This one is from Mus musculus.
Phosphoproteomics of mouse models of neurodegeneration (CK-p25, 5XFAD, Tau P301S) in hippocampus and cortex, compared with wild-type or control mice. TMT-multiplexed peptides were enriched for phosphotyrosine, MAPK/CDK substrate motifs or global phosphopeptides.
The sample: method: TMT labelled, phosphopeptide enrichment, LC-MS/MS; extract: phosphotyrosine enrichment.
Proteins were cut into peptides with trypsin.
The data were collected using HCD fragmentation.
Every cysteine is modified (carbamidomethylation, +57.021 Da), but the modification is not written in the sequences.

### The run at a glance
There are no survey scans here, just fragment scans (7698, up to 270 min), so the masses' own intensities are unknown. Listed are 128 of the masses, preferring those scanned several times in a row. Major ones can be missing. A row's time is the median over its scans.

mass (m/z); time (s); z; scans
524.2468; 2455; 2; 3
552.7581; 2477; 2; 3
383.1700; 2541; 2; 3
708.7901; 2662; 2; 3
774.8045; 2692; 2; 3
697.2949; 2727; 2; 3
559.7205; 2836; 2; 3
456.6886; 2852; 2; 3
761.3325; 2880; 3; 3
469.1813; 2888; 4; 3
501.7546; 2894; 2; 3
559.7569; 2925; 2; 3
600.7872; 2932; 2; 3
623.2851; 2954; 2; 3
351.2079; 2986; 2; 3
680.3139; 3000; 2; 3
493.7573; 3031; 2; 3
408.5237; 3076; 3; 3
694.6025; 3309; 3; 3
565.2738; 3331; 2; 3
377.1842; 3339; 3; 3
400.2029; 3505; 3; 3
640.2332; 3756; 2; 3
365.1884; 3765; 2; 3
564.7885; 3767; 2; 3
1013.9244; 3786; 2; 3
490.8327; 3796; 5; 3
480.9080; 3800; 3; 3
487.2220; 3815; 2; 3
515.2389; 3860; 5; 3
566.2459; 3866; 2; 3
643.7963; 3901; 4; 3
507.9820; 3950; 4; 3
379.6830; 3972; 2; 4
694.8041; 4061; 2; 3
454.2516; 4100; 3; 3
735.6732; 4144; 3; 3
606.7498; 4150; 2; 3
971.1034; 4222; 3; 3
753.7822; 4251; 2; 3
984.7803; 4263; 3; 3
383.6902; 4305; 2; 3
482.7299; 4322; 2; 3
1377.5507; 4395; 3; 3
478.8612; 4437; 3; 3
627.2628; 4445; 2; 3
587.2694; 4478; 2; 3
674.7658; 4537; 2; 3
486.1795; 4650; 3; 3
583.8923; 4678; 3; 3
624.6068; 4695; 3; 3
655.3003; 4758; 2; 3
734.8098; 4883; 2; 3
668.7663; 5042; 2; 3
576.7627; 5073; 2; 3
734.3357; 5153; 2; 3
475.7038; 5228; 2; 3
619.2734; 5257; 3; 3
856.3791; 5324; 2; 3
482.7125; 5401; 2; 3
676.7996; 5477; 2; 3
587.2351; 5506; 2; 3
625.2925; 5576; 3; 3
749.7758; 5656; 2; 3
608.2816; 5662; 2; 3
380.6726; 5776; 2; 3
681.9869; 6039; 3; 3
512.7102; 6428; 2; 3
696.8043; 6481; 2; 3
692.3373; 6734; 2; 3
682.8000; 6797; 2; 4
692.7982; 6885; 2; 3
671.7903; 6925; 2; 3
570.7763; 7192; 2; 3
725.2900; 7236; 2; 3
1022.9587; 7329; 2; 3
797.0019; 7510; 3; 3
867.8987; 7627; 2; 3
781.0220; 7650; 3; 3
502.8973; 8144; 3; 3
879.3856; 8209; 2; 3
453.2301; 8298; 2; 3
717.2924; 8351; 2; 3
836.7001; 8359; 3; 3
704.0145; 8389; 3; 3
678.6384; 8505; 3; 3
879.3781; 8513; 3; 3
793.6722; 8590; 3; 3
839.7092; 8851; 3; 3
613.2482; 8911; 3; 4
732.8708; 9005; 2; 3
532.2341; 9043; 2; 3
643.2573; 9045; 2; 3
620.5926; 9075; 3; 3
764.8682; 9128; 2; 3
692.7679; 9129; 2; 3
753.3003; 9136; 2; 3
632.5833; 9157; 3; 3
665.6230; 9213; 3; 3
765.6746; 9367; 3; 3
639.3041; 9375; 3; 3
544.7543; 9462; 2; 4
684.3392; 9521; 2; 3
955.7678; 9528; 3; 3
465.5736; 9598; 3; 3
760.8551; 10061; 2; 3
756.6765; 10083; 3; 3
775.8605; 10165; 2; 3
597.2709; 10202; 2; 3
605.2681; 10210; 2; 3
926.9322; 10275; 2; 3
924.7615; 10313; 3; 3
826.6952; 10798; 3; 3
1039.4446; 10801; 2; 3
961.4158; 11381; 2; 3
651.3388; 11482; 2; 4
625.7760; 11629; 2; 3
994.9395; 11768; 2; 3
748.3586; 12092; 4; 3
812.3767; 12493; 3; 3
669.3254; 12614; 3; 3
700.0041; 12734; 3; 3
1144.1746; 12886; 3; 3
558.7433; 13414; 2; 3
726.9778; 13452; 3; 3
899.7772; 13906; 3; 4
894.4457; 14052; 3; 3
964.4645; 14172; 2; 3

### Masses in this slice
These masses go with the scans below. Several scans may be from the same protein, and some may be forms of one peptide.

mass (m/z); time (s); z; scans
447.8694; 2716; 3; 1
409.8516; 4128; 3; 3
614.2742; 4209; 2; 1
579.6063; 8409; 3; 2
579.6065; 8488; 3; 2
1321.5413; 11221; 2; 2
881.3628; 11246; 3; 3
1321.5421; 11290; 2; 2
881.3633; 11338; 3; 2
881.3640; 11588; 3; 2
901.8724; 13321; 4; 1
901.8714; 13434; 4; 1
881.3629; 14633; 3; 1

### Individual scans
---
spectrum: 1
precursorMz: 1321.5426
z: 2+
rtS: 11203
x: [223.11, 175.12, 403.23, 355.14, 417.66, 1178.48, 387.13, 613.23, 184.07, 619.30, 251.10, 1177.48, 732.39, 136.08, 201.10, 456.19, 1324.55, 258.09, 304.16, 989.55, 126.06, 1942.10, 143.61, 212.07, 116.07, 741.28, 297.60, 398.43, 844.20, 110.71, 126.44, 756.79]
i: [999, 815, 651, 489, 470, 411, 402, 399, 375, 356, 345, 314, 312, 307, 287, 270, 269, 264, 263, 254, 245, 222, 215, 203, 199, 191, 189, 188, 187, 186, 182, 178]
Candidate sequences:
1) SYNNPPCEENLFSDY(ph)ISEVER (confidence 0.65)
2) SYNNPPCEENLFS(ph)DYISEVER (confidence 0.25)
The peaks do not settle the modification site.
Protein: Glutamate receptor ionotropic, NMDA 2B (Grin2b, Q01097)
Peak annotations, assuming the first: y1 = 175.12 | y2 = 304.16 | y3 = 403.23 | y5 = 619.30 | y6 = 732.39 | y9 = 1177.48 | y10 = 1324.55 | b2 = 251.10 | a2 = 223.11 | PC internal = 258.09 | PPC internal = 355.14 | PCE internal = 387.13 | PPCEE internal = 613.23 | imm Y = 136.08 | y9 isotope = 1178.48

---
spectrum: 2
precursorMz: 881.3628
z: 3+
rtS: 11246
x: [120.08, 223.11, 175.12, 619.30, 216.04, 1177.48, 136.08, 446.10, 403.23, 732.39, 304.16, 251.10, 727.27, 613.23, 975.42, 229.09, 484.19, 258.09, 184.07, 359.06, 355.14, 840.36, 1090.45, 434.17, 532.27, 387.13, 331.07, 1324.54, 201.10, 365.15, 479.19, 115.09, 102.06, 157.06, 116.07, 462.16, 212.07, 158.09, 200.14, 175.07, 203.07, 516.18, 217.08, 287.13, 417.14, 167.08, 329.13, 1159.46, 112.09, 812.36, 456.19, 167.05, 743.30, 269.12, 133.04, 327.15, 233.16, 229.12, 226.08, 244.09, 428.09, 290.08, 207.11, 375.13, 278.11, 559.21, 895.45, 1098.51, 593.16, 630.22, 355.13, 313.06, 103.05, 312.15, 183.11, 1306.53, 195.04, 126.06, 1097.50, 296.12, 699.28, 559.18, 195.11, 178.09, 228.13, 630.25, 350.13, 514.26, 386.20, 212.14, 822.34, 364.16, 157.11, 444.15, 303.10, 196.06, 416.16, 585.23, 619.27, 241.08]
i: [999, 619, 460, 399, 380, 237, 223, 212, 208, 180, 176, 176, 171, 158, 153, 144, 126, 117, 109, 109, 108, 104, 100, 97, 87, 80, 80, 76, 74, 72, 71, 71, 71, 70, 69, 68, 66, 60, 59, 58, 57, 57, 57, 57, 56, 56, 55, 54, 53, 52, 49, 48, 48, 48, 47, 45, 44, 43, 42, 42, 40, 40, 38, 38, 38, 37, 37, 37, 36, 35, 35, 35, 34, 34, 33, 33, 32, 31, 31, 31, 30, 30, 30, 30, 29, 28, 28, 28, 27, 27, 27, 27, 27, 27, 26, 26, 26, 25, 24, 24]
Candidate sequences:
1) SYNNPPCEENLFSDY(ph)ISEVER (confidence 0.99)
Protein: Glutamate receptor ionotropic, NMDA 2B (Grin2b, Q01097)
Peak annotations: y1 = 175.12 | y2 = 304.16 | y3 = 403.23 | y4 = 532.27 | y5 = 619.30 | y6 = 732.39 | y7 = 975.42 | y8 = 1090.45 | y9 = 1177.48 | y10 = 1324.54 | b2 = 251.10 | b3 = 365.15 | b4 = 479.19 | y1-H2O = 157.11 | y1-NH3 = 158.09 | y2-NH3 = 287.13 | y3-NH3 = 386.20 | y4-H2O = 514.26 | y9-H2O = 1159.46 | y10-H2O = 1306.53 | b4-NH3 = 462.16 | b5-NH3 = 559.21 | a2 = 223.11 | SD-CO internal = 175.07 | PP internal = 195.11 | NL-CO internal = 200.14 | NN-CO internal = 201.10 | SD internal = 203.07 | SE internal = 217.08 | EN-H2O internal = 226.08 | NL internal = 228.13 | NN internal = 229.09 | EV internal = 229.12 | EN internal = 244.09 | PC internal = 258.09 | YN internal = 278.11 | CE internal = 290.08 | DY(ph)-CO internal = 331.07 | FSD internal = 350.13 | PPC internal = 355.14 | DY(ph) internal = 359.06 | PCE internal = 387.13 | SDY(ph)-H2O internal = 428.09 | Y(ph)IS internal = 444.15 | SDY(ph) internal = 446.10 | PPCE internal = 484.19 | PCEE internal = 516.18 | SDY(ph)I internal = 559.18 | FSDY(ph) internal = 593.16 | PPCEE internal = 613.23 | PCEEN internal = 630.22 | PPCEEN internal = 727.27 | PCEENL internal = 743.30 | imm E = 102.06 | imm R-NH3 = 112.09 | imm F = 120.08 | imm C(cam) = 133.04 | imm Y = 136.08 | imm Y(ph) = 216.04

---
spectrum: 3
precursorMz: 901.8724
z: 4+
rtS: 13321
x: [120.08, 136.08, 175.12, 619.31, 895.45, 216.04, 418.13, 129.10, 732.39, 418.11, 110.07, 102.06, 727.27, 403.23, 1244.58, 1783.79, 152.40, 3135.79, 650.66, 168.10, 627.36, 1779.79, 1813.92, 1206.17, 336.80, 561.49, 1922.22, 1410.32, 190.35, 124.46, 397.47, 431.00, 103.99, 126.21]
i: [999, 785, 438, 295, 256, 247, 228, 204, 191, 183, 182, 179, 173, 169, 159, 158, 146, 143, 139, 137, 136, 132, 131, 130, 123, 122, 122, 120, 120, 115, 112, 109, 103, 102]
Candidate sequences:
1) SFTHSDCKSY(ph)NNPPCEENLFSDYISEVER (confidence 0.30)
2) S(ph)FTHSDCKSYNNPPCEENLFSDYISEVER (confidence 0.10)
3) SFTHS(ph)DCKSYNNPPCEENLFSDYISEVER (confidence 0.10)
4) SFTHSDCKS(ph)YNNPPCEENLFSDYISEVER (confidence 0.05)
The peaks do not settle the modification site.
Protein: Glutamate receptor ionotropic, NMDA 2B (Grin2b, Q01097), if the peptide is right
Peak annotations, assuming the first: y1 = 175.12 | y3 = 403.23 | y5 = 619.31 | y6 = 732.39 | y7 = 895.45 | y10 = 1244.58 | PPCEEN internal = 727.27 | imm E = 102.06 | imm H = 110.07 | imm F = 120.08 | imm Y = 136.08 | imm Y(ph) = 216.04

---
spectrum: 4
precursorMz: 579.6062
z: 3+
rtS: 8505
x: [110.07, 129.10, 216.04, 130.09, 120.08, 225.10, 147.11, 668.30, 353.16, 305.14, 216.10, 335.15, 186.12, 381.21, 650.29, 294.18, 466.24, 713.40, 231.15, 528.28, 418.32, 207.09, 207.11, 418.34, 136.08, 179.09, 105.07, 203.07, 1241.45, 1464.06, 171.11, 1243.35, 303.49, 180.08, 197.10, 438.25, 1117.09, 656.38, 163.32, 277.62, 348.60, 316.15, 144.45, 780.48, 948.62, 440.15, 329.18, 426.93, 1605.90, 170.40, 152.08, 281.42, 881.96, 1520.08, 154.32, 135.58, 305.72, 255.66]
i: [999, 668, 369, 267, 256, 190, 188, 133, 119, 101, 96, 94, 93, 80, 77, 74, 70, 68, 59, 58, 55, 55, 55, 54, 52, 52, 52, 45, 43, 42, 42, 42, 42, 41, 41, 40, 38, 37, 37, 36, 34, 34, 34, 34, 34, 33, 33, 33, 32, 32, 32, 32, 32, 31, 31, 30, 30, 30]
Candidate sequences:
1) HSQLSDLY(ph)GKFSFK (confidence 0.99)
Protein: Glutamate receptor ionotropic, NMDA 2B (Grin2b, Q01097)
Peak annotations: y1 = 147.11 | y2 = 294.18 | y3 = 381.21 | y4 = 528.28 | y5 = 656.38 | y6 = 713.40 | b2 = 225.10 | b3 = 353.16 | b4 = 466.24 | b6 = 668.30 | y1-H2O = 129.10 | y1-NH3 = 130.09 | b2-H2O = 207.09 | b3-H2O = 335.15 | b6-H2O = 650.29 | a2 = 197.10 | a4 = 438.25 | GK internal = 186.12 | SD internal = 203.07 | SQ internal = 216.10 | LSD internal = 316.15 | SQL internal = 329.18 | imm H = 110.07 | imm F = 120.08 | imm Y = 136.08 | imm Y(ph) = 216.04

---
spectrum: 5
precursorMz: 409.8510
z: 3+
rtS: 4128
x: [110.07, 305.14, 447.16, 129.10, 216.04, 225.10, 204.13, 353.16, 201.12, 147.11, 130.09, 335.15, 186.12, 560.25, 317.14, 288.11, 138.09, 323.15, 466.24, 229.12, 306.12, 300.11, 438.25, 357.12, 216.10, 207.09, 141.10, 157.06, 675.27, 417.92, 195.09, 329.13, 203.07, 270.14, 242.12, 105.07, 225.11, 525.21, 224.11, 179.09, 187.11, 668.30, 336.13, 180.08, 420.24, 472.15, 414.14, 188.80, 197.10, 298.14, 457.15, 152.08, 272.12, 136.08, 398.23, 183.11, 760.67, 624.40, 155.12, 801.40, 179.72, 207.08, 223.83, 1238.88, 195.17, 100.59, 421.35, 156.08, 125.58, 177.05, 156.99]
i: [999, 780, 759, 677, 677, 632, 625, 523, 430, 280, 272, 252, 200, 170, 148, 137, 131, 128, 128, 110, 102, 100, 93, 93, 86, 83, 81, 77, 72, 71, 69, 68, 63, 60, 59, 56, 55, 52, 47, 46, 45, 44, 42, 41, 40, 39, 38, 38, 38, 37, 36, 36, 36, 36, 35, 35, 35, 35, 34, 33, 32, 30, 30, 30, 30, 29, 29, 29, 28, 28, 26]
Relative to scan 4, the neutral mass is about 509.27 Da lighter. Recurring here: that scan's b2, b3, b4, b6 and y1. Shifted by that mass: scan 4's y6 to 204.13 (y2 here).
Candidate sequences:
1) HSQLSDLY(ph)GK (confidence 0.99)
Protein: Glutamate receptor ionotropic, NMDA 2B (Grin2b, Q01097)
Peak annotations: y1 = 147.11 | y2 = 204.13 | y3 = 447.16 | y4 = 560.25 | y5 = 675.27 | b2 = 225.10 | b3 = 353.16 | b4 = 466.24 | b6 = 668.30 | y1-H2O = 129.10 | y1-NH3 = 130.09 | y2-H2O = 186.12 | y2-NH3 = 187.11 | y4-NH3^2 = 272.12 | b2-H2O = 207.09 | b3-H2O = 335.15 | b3-NH3 = 336.13 | a2 = 197.10 | a4 = 438.25 | LS-H2O internal = 183.11 | LS internal = 201.12 | SD internal = 203.07 | SQ internal = 216.10 | DL internal = 229.12 | LY(ph)-CO internal = 329.13 | LY(ph) internal = 357.12 | LY(ph)G internal = 414.14 | DLY(ph) internal = 472.15 | imm H = 110.07 | imm Y = 136.08 | imm Y(ph) = 216.04

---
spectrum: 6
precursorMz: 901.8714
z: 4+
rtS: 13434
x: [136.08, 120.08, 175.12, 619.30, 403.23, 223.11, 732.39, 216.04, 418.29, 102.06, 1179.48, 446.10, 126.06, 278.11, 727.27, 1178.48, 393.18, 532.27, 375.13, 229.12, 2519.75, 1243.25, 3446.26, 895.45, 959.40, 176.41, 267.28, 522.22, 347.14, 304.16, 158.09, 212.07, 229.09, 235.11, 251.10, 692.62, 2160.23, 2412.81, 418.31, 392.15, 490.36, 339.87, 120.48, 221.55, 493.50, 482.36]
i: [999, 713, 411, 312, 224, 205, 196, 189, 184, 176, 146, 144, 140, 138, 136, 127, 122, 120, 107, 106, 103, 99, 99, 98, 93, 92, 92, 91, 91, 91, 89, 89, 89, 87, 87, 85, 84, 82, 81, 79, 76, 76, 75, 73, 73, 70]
Candidate sequences:
1) SFTHSDCKSY(ph)NNPPCEENLFSDYISEVER (confidence 0.40)
2) SFTHSDCKSYNNPPCEENLFS(ph)DYISEVER (confidence 0.15)
3) SFTHS(ph)DCKSYNNPPCEENLFSDYISEVER (confidence 0.10)
4) SFTHSDCKS(ph)YNNPPCEENLFSDYISEVER (confidence 0.10)
The peaks do not settle the modification site.
Protein: Glutamate receptor ionotropic, NMDA 2B (Grin2b, Q01097), if the peptide is right
Peak annotations, assuming the first: y1 = 175.12 | y2 = 304.16 | y3 = 403.23 | y4 = 532.27 | y5 = 619.30 | y6 = 732.39 | y7 = 895.45 | b2 = 235.11 | y1-NH3 = 158.09 | NN internal = 229.09 | EV internal = 229.12 | PPCEEN internal = 727.27 | imm E = 102.06 | imm F = 120.08 | imm Y = 136.08 | imm Y(ph) = 216.04

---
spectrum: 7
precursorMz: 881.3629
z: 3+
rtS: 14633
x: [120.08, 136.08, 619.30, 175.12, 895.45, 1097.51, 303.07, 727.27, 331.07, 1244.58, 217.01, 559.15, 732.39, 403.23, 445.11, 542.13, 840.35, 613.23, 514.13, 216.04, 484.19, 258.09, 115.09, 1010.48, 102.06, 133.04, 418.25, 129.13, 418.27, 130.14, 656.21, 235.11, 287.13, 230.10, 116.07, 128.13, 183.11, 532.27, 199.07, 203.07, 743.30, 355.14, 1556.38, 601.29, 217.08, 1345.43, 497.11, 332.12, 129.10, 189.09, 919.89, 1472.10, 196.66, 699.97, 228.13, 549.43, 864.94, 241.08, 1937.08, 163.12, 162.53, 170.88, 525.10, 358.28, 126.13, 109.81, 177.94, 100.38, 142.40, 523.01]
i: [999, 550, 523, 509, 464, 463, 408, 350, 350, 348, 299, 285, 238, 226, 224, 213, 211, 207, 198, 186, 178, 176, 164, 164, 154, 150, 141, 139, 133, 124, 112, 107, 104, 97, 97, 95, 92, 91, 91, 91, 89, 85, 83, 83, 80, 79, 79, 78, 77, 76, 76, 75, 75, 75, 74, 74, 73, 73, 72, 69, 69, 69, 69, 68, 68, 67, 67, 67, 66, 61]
The same precursor as scan 2, but 56 min later. A modification may sit on another residue here, which would move the fragments between the two sites. Recurring here: that scan's y1, y3, y4, y5 and y6.
Candidate sequences:
1) SY(ph)NNPPCEENLFSDYISEVER (confidence 0.99)
Protein: Glutamate receptor ionotropic, NMDA 2B (Grin2b, Q01097)
Peak annotations: y1 = 175.12 | y3 = 403.23 | y4 = 532.27 | y5 = 619.30 | y6 = 732.39 | y7 = 895.45 | y8 = 1010.48 | y9 = 1097.51 | y10 = 1244.58 | b2 = 331.07 | b3 = 445.11 | b4 = 559.15 | b5 = 656.21 | y2-NH3 = 287.13 | y5-H2O = 601.29 | b4-NH3 = 542.13 | a2 = 303.07 | SE-CO internal = 189.09 | SE-H2O internal = 199.07 | SD internal = 203.07 | SE internal = 217.08 | NL internal = 228.13 | PC-CO internal = 230.10 | FS internal = 235.11 | PC internal = 258.09 | PPC internal = 355.14 | PPCE internal = 484.19 | PPCEE internal = 613.23 | PPCEEN internal = 727.27 | PCEENL internal = 743.30 | imm E = 102.06 | imm F = 120.08 | imm C(cam) = 133.04 | imm Y = 136.08 | imm Y(ph) = 216.04

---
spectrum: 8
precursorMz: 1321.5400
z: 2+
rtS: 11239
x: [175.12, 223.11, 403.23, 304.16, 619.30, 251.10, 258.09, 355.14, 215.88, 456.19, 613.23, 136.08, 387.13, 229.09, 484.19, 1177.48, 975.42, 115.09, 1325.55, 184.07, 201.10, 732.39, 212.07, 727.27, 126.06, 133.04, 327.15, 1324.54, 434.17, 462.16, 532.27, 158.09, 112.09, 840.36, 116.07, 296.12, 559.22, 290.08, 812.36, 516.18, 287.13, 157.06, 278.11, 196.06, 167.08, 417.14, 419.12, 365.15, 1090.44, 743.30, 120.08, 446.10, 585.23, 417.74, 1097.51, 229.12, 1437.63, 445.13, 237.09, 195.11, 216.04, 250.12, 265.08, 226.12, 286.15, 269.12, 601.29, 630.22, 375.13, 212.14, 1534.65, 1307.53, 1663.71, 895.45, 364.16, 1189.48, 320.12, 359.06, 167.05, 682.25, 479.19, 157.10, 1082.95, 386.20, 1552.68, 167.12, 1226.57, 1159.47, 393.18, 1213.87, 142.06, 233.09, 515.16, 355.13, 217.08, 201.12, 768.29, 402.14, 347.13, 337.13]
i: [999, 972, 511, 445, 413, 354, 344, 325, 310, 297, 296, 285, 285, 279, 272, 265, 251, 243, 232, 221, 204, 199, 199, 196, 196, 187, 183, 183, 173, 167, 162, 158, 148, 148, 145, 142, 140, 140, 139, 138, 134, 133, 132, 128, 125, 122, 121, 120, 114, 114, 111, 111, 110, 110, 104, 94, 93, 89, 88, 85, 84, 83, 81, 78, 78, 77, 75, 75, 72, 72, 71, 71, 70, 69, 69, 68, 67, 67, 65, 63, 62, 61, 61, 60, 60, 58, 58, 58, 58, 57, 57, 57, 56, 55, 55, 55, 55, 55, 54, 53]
Same neutral mass as scan 2, at another charge and at about the same time. The peaks in common include scan 2's y3, y4, y5, y6, y7, y8, y9 and y10.
Candidate sequences:
1) SYNNPPCEENLFSDY(ph)ISEVER (confidence 0.98)
Protein: Glutamate receptor ionotropic, NMDA 2B (Grin2b, Q01097)
Peak annotations: y1 = 175.12 | y2 = 304.16 | y3 = 403.23 | y4 = 532.27 | y5 = 619.30 | y6 = 732.39 | y7 = 975.42 | y8 = 1090.44 | y9 = 1177.48 | y10 = 1324.54 | y11 = 1437.63 | b2 = 251.10 | b3 = 365.15 | b4 = 479.19 | y1-NH3 = 158.09 | y2-H2O = 286.15 | y2-NH3 = 287.13 | y3-NH3 = 386.20 | y5-H2O = 601.29 | y9-H2O = 1159.47 | b2-H2O = 233.09 | b3-H2O = 347.13 | b4-NH3 = 462.16 | b5-NH3 = 559.22 | a2 = 223.11 | PP-CO internal = 167.12 | PP internal = 195.11 | NN-CO internal = 201.10 | IS internal = 201.12 | SE internal = 217.08 | NN internal = 229.09 | EV internal = 229.12 | YN-CO internal = 250.12 | PC internal = 258.09 | YN internal = 278.11 | CE internal = 290.08 | PPC internal = 355.14 | DY(ph) internal = 359.06 | PCE internal = 387.13 | CEE internal = 419.12 | SDY(ph) internal = 446.10 | PPCE internal = 484.19 | PCEE internal = 516.18 | PPCEE internal = 613.23 | PCEEN internal = 630.22 | PPCEEN internal = 727.27 | PCEENL internal = 743.30 | imm R-NH3 = 112.09 | imm F = 120.08 | imm C(cam) = 133.04 | imm Y = 136.08 | imm Y(ph) = 216.04 | y10 isotope = 1325.55

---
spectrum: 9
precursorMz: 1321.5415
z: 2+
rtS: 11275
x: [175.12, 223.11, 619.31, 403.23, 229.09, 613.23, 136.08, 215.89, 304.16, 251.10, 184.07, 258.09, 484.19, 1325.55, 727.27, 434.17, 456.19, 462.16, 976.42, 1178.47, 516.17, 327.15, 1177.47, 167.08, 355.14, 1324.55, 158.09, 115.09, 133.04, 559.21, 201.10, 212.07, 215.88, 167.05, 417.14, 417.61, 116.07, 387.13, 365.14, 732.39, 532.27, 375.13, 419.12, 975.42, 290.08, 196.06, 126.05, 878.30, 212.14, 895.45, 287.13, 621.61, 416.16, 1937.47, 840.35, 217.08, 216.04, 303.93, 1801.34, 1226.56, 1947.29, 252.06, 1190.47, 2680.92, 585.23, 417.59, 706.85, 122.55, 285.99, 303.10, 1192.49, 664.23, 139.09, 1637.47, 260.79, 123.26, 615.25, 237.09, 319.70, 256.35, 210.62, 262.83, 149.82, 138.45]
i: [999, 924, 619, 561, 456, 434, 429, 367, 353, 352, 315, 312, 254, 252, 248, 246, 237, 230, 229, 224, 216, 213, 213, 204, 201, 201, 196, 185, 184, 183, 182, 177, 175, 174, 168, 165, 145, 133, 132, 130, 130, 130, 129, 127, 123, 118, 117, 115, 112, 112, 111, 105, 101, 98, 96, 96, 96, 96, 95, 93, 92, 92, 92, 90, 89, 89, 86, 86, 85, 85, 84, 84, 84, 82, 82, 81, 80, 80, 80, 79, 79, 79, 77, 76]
The same neutral mass as scan 7, in a different charge state, but 56 min earlier. A modification may sit on another residue here, which would move the fragments between the two sites. Recurring here: scan 7's y1, y3, y4, y5, y6 and y7.
Candidate sequences:
1) SYNNPPCEENLFS(ph)DYISEVER (confidence 0.70)
2) SYNNPPCEENLFSDY(ph)ISEVER (confidence 0.30)
The peaks do not settle the modification site.
Protein: Glutamate receptor ionotropic, NMDA 2B (Grin2b, Q01097)
Peak annotations, assuming the first: y1 = 175.12 | y2 = 304.16 | y3 = 403.23 | y4 = 532.27 | y5 = 619.31 | y6 = 732.39 | y7 = 895.45 | y9 = 1177.47 | y10 = 1324.55 | b2 = 251.10 | b3 = 365.14 | y1-NH3 = 158.09 | y2-NH3 = 287.13 | y10-H3PO4 = 1226.56 | b4-NH3 = 462.16 | b5-NH3 = 559.21 | a2 = 223.11 | PPC internal = 355.14 | PCE internal = 387.13 | CEE internal = 419.12 | PPCE internal = 484.19 | PCEE internal = 516.17 | PPCEE internal = 613.23 | PPCEEN internal = 727.27 | imm C(cam) = 133.04 | imm Y = 136.08 | y9 isotope = 1178.47 | y10 isotope = 1325.55

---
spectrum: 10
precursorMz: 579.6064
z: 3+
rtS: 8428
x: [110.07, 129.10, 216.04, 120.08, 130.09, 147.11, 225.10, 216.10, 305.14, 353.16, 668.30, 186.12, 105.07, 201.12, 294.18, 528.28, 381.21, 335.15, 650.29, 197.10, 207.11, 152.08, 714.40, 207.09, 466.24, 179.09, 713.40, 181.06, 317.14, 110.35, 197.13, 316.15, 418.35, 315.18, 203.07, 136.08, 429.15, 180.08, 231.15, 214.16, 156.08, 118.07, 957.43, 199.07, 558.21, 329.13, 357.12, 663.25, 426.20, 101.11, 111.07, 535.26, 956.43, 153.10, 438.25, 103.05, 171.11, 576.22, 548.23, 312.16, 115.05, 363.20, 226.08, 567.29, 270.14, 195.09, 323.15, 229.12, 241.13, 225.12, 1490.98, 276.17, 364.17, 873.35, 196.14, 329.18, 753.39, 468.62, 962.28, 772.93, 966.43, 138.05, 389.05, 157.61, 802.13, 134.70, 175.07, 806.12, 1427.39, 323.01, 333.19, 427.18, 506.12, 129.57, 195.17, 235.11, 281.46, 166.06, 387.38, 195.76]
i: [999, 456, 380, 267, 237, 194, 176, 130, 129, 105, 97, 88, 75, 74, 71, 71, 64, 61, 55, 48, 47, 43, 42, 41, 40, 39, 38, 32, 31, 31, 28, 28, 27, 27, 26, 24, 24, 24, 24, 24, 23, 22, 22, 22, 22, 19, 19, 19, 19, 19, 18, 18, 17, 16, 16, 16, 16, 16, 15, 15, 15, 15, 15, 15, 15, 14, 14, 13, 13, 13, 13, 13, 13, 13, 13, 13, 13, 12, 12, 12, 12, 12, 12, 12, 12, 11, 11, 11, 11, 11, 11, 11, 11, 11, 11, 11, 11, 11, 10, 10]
The same precursor as scan 4. Shared peaks include that scan's b3, b4, b6, y1, y2, y3, y4 and y6.
Candidate sequences:
1) HSQLSDLY(ph)GKFSFK (confidence 0.99)
Protein: Glutamate receptor ionotropic, NMDA 2B (Grin2b, Q01097)
Peak annotations: y1 = 147.11 | y2 = 294.18 | y3 = 381.21 | y4 = 528.28 | y6 = 713.40 | y7 = 956.43 | y8^2 = 535.26 | b2 = 225.10 | b3 = 353.16 | b4 = 466.24 | b6 = 668.30 | y1-H2O = 129.10 | y1-NH3 = 130.09 | y2-H2O = 276.17 | y3-H2O = 363.20 | b2-H2O = 207.09 | b3-H2O = 335.15 | b6-H2O = 650.29 | a2 = 197.10 | a4 = 438.25 | SD-CO internal = 175.07 | GK internal = 186.12 | LS internal = 201.12 | SD internal = 203.07 | FS-CO internal = 207.11 | SQ internal = 216.10 | DL internal = 229.12 | FS internal = 235.11 | LSD internal = 316.15 | LY(ph)-CO internal = 329.13 | SQL internal = 329.18 | GKF internal = 333.19 | LY(ph) internal = 357.12 | Y(ph)GK internal = 429.15 | Y(ph)GKF internal = 576.22 | imm K = 101.11 | imm H = 110.07 | imm F = 120.08 | imm Y = 136.08 | imm Y(ph) = 216.04

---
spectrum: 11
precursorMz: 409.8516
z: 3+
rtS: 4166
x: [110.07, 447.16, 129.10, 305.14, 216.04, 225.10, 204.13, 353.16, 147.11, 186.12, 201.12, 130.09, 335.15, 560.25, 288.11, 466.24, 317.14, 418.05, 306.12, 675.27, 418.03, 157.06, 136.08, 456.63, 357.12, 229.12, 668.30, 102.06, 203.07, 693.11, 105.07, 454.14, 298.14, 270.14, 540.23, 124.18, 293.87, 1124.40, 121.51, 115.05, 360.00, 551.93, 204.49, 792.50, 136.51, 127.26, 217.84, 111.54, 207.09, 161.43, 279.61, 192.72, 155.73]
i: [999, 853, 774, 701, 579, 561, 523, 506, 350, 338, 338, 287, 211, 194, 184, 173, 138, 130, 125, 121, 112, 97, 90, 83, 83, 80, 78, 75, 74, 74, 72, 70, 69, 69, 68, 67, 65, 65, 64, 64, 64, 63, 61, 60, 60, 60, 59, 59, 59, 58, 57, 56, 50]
Same precursor as scan 5. Shared peaks include that scan's b3, b4, b6, y1, y2, y3, y4 and y5.
Candidate sequences:
1) HSQLSDLY(ph)GK (confidence 0.99)
Protein: Glutamate receptor ionotropic, NMDA 2B (Grin2b, Q01097)
Peak annotations: y1 = 147.11 | y2 = 204.13 | y3 = 447.16 | y4 = 560.25 | y5 = 675.27 | b2 = 225.10 | b3 = 353.16 | b4 = 466.24 | b6 = 668.30 | y1-H2O = 129.10 | y1-NH3 = 130.09 | y2-H2O = 186.12 | b2-H2O = 207.09 | b3-H2O = 335.15 | LS internal = 201.12 | SD internal = 203.07 | DL internal = 229.12 | LY(ph) internal = 357.12 | imm H = 110.07 | imm Y = 136.08 | imm Y(ph) = 216.04

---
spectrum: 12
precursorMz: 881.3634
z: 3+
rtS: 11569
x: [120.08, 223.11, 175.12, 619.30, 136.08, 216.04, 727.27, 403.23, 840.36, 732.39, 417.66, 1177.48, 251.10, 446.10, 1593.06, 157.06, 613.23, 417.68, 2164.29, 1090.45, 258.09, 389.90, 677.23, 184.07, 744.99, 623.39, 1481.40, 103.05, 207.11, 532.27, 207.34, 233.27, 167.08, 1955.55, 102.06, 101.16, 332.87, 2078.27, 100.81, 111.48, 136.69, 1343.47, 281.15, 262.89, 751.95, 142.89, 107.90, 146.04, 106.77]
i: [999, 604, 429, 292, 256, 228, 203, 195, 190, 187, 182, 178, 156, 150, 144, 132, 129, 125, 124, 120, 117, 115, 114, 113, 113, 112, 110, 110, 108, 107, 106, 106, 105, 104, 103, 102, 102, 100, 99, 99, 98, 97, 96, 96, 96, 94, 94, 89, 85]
The same precursor as scan 7, but 51 min earlier. A modification may sit on another residue here, which would move the fragments between the two sites. Shared peaks include scan 7's y1, y3, y4, y5 and y6.
Candidate sequences:
1) SYNNPPCEENLFSDY(ph)ISEVER (confidence 0.90)
Protein: Glutamate receptor ionotropic, NMDA 2B (Grin2b, Q01097)
Peak annotations: y1 = 175.12 | y3 = 403.23 | y4 = 532.27 | y5 = 619.30 | y6 = 732.39 | y8 = 1090.45 | y9 = 1177.48 | b2 = 251.10 | a2 = 223.11 | PC internal = 258.09 | SDY(ph) internal = 446.10 | PPCEE internal = 613.23 | PPCEEN internal = 727.27 | imm E = 102.06 | imm F = 120.08 | imm Y = 136.08 | imm Y(ph) = 216.04

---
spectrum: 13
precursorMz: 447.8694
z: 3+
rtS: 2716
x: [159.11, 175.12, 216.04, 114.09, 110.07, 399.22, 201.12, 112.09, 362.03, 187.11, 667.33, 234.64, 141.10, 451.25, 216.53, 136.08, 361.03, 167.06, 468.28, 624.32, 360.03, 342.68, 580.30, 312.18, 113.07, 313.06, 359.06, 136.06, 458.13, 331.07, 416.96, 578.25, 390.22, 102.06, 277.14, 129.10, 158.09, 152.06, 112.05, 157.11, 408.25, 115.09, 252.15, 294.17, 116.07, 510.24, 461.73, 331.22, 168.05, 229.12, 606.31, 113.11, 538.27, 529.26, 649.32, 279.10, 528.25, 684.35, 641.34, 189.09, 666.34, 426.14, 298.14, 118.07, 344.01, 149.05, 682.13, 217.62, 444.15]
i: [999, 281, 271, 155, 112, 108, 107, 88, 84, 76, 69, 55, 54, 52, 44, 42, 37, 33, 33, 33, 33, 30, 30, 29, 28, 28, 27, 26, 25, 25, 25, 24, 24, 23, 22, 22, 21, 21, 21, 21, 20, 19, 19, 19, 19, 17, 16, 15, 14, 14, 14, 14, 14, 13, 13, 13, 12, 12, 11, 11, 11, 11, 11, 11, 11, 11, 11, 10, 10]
Candidate sequences:
1) SVY(ph)DISEHRR (confidence 0.99)
Protein: Glutamate receptor ionotropic, NMDA 2B (Grin2b, Q01097)
Peak annotations: y1 = 175.12 | y2 = 331.22 | y3 = 468.28 | y3^2 = 234.64 | y5 = 684.35 | y5^2 = 342.68 | y6^2 = 399.22 | y8^2 = 578.25 | b2 = 187.11 | y1-H2O = 157.11 | y1-NH3 = 158.09 | y3-NH3 = 451.25 | y4-NH3 = 580.30 | y5-H2O = 666.34 | y5-NH3 = 667.33 | y6-H2O^2 = 390.22 | a2 = 159.11 | IS internal = 201.12 | DI internal = 229.12 | HR internal = 294.17 | Y(ph)D-CO internal = 331.07 | Y(ph)D internal = 359.06 | VY(ph)D internal = 458.13 | SEHR internal = 510.24 | imm E = 102.06 | imm H = 110.07 | imm R-NH3 = 112.09 | imm Y = 136.08 | imm Y(ph) = 216.04

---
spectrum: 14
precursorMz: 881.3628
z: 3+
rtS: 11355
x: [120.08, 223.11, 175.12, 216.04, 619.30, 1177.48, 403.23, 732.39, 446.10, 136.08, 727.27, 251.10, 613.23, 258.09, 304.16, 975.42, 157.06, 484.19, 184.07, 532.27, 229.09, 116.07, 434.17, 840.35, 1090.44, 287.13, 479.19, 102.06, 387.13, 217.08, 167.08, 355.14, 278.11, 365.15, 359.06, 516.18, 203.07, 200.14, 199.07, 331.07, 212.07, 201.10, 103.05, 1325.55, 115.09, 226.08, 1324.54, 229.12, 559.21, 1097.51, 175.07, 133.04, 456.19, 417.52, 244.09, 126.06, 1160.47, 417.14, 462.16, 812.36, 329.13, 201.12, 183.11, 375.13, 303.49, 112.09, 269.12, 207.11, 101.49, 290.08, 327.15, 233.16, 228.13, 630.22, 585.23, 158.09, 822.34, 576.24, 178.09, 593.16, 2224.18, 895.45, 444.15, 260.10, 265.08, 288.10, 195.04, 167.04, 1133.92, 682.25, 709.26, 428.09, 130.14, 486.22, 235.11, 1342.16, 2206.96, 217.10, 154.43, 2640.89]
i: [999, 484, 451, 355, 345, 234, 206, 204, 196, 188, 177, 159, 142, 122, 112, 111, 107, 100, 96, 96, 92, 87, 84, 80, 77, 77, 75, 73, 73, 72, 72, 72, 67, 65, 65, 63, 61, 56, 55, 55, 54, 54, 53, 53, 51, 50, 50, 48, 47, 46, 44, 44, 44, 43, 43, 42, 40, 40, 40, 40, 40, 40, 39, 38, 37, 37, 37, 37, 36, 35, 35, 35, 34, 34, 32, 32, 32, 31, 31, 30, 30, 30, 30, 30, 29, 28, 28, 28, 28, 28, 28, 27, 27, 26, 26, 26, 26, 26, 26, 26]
The same precursor as scan 2, but 2 min later. Recurring here: scan 2's y3, y4, y5, y6, y7, y8, y9 and y10.
Candidate sequences:
1) SYNNPPCEENLFSDY(ph)ISEVER (confidence 0.99)
Protein: Glutamate receptor ionotropic, NMDA 2B (Grin2b, Q01097)
Peak annotations: y1 = 175.12 | y2 = 304.16 | y3 = 403.23 | y4 = 532.27 | y5 = 619.30 | y6 = 732.39 | y7 = 975.42 | y8 = 1090.44 | y9 = 1177.48 | y10 = 1324.54 | b2 = 251.10 | b3 = 365.15 | b4 = 479.19 | b5 = 576.24 | y1-NH3 = 158.09 | y2-NH3 = 287.13 | b4-NH3 = 462.16 | b5-NH3 = 559.21 | a2 = 223.11 | SD-CO internal = 175.07 | IS-H2O internal = 183.11 | SE-H2O internal = 199.07 | NL-CO internal = 200.14 | NN-CO internal = 201.10 | IS internal = 201.12 | SD internal = 203.07 | FS-CO internal = 207.11 | SE internal = 217.08 | FS-H2O internal = 217.10 | EN-H2O internal = 226.08 | NL internal = 228.13 | NN internal = 229.09 | EV internal = 229.12 | FS internal = 235.11 | EN internal = 244.09 | PC internal = 258.09 | YN internal = 278.11 | CE internal = 290.08 | DY(ph)-CO internal = 331.07 | PPC internal = 355.14 | DY(ph) internal = 359.06 | PCE internal = 387.13 | SDY(ph)-H2O internal = 428.09 | Y(ph)IS internal = 444.15 | SDY(ph) internal = 446.10 | PPCE internal = 484.19 | EENL internal = 486.22 | PCEE internal = 516.18 | FSDY(ph) internal = 593.16 | PPCEE internal = 613.23 | PCEEN internal = 630.22 | PPCEEN internal = 727.27 | imm E = 102.06 | imm R-NH3 = 112.09 | imm F = 120.08 | imm C(cam) = 133.04 | imm Y = 136.08 | imm Y(ph) = 216.04 | y10 isotope = 1325.55

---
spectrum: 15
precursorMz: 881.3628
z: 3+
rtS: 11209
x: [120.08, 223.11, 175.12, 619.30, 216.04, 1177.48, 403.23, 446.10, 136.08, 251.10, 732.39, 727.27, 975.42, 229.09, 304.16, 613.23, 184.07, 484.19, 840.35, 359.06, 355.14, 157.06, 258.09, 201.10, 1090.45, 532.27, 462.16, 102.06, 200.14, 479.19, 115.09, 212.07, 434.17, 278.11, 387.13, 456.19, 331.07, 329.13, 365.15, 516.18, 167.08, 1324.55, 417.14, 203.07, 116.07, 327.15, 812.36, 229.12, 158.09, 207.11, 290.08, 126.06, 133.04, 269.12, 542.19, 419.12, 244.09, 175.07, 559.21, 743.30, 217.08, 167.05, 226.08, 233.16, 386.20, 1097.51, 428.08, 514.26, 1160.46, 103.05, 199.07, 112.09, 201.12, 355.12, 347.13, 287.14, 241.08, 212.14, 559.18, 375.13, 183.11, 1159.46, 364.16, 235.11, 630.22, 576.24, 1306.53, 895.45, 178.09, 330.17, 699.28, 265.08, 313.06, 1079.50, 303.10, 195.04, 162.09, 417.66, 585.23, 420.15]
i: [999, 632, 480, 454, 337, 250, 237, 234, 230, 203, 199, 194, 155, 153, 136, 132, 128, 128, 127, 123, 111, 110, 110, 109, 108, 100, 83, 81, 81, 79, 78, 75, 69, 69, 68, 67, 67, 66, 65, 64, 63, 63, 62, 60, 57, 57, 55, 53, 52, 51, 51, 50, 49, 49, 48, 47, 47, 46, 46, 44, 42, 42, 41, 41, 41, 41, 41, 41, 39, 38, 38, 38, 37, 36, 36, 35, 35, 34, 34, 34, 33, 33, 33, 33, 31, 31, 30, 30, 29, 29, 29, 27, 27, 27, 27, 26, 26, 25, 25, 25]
Same precursor as scan 2. The peaks in common include scan 2's y3, y4, y5, y6, y7, y8, y9 and y10.
Candidate sequences:
1) SYNNPPCEENLFSDY(ph)ISEVER (confidence 0.99)
Protein: Glutamate receptor ionotropic, NMDA 2B (Grin2b, Q01097)
Peak annotations: y1 = 175.12 | y2 = 304.16 | y3 = 403.23 | y4 = 532.27 | y5 = 619.30 | y6 = 732.39 | y7 = 975.42 | y8 = 1090.45 | y9 = 1177.48 | y10 = 1324.55 | b2 = 251.10 | b3 = 365.15 | b4 = 479.19 | b5 = 576.24 | y1-NH3 = 158.09 | y2-NH3 = 287.14 | y3-NH3 = 386.20 | y4-H2O = 514.26 | y9-H2O = 1159.46 | y10-H2O = 1306.53 | b3-H2O = 347.13 | b4-NH3 = 462.16 | b5-NH3 = 559.21 | a2 = 223.11 | SD-CO internal = 175.07 | IS-H2O internal = 183.11 | SE-H2O internal = 199.07 | NN-CO internal = 201.10 | IS internal = 201.12 | SD internal = 203.07 | FS-CO internal = 207.11 | SE internal = 217.08 | EN-H2O internal = 226.08 | NN internal = 229.09 | EV internal = 229.12 | FS internal = 235.11 | EN internal = 244.09 | PC internal = 258.09 | YN internal = 278.11 | CE internal = 290.08 | ISE internal = 330.17 | DY(ph)-CO internal = 331.07 | PPC internal = 355.14 | DY(ph) internal = 359.06 | PCE internal = 387.13 | CEE internal = 419.12 | SDY(ph)-H2O internal = 428.08 | SDY(ph) internal = 446.10 | PPCE internal = 484.19 | PCEE internal = 516.18 | SDY(ph)I internal = 559.18 | PPCEE internal = 613.23 | PCEEN internal = 630.22 | PPCEEN internal = 727.27 | PCEENL internal = 743.30 | imm E = 102.06 | imm R-NH3 = 112.09 | imm F = 120.08 | imm C(cam) = 133.04 | imm Y = 136.08 | imm Y(ph) = 216.04 | y9-H2O isotope = 1160.46

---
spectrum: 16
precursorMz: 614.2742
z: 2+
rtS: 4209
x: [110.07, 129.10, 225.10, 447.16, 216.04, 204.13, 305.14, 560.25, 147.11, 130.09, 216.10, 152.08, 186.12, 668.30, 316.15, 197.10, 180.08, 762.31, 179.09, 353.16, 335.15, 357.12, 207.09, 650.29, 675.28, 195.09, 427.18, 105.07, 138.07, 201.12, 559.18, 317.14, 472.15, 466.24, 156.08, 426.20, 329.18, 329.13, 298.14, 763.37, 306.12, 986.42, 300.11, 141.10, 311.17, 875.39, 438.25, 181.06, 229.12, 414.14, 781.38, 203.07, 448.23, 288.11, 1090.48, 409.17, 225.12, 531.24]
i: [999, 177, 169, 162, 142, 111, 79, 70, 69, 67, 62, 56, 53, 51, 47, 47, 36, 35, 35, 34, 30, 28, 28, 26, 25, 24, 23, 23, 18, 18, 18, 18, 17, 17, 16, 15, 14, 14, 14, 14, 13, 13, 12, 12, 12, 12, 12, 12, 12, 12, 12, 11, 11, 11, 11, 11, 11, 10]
Same neutral mass as scan 11, at another charge. Shared peaks include that scan's b3, b4, b6, y1, y2, y3, y4 and y5.
Candidate sequences:
1) HSQLSDLY(ph)GK (confidence 0.99)
Protein: Glutamate receptor ionotropic, NMDA 2B (Grin2b, Q01097)
Peak annotations: y1 = 147.11 | y2 = 204.13 | y3 = 447.16 | y4 = 560.25 | y5 = 675.28 | y6 = 762.31 | y7 = 875.39 | y9 = 1090.48 | b2 = 225.10 | b3 = 353.16 | b4 = 466.24 | b6 = 668.30 | b7 = 781.38 | y1-H2O = 129.10 | y1-NH3 = 130.09 | y2-H2O = 186.12 | y8-NH3 = 986.42 | b2-H2O = 207.09 | b3-H2O = 335.15 | b4-H2O = 448.23 | b6-H2O = 650.29 | b7-H2O = 763.37 | a2 = 197.10 | a4 = 438.25 | LS internal = 201.12 | SD internal = 203.07 | SQ internal = 216.10 | DL internal = 229.12 | LSD-H2O internal = 298.14 | SQL-H2O internal = 311.17 | LSD internal = 316.15 | LY(ph)-CO internal = 329.13 | SQL internal = 329.18 | LY(ph) internal = 357.12 | LY(ph)G internal = 414.14 | DLY(ph) internal = 472.15 | SDLY(ph) internal = 559.18 | imm H = 110.07 | imm Y(ph) = 216.04

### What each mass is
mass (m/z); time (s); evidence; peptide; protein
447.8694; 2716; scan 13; SVY(ph)DISEHRR; Grin2b
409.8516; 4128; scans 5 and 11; HSQLSDLY(ph)GK; Grin2b
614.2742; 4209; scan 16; HSQLSDLY(ph)GK; Grin2b
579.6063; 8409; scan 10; HSQLSDLY(ph)GKFSFK; Grin2b
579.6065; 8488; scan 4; HSQLSDLY(ph)GKFSFK; Grin2b
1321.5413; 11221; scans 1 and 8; SYNNPPCEENLFSDY(ph)ISEVER; Grin2b
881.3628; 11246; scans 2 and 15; SYNNPPCEENLFSDY(ph)ISEVER; Grin2b
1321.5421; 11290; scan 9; SYNNPPCEENLFS(ph)DYISEVER (site uncertain); Grin2b
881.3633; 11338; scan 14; SYNNPPCEENLFSDY(ph)ISEVER; Grin2b
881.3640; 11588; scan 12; SYNNPPCEENLFSDY(ph)ISEVER; Grin2b
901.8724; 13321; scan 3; SFTHSDCKSY(ph)NNPPCEENLFSDYISEVER (only a guess); Grin2b, if the peptide is right
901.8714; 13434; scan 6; SFTHSDCKSY(ph)NNPPCEENLFSDYISEVER (only a guess); Grin2b, if the peptide is right
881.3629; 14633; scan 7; SY(ph)NNPPCEENLFSDYISEVER; Grin2b

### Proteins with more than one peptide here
- Scans 1, 2, 4, 5, 7, 8, 9, 10, 11, 12, 13, 14, 15 and 16: 4 peptides of Glutamate receptor ionotropic, NMDA 2B (Grin2b, Q01097). These scans cover residues 930-939, 948-968 and 1032-1045 of its 1482 residues. Scans 3 and 6 may belong here too.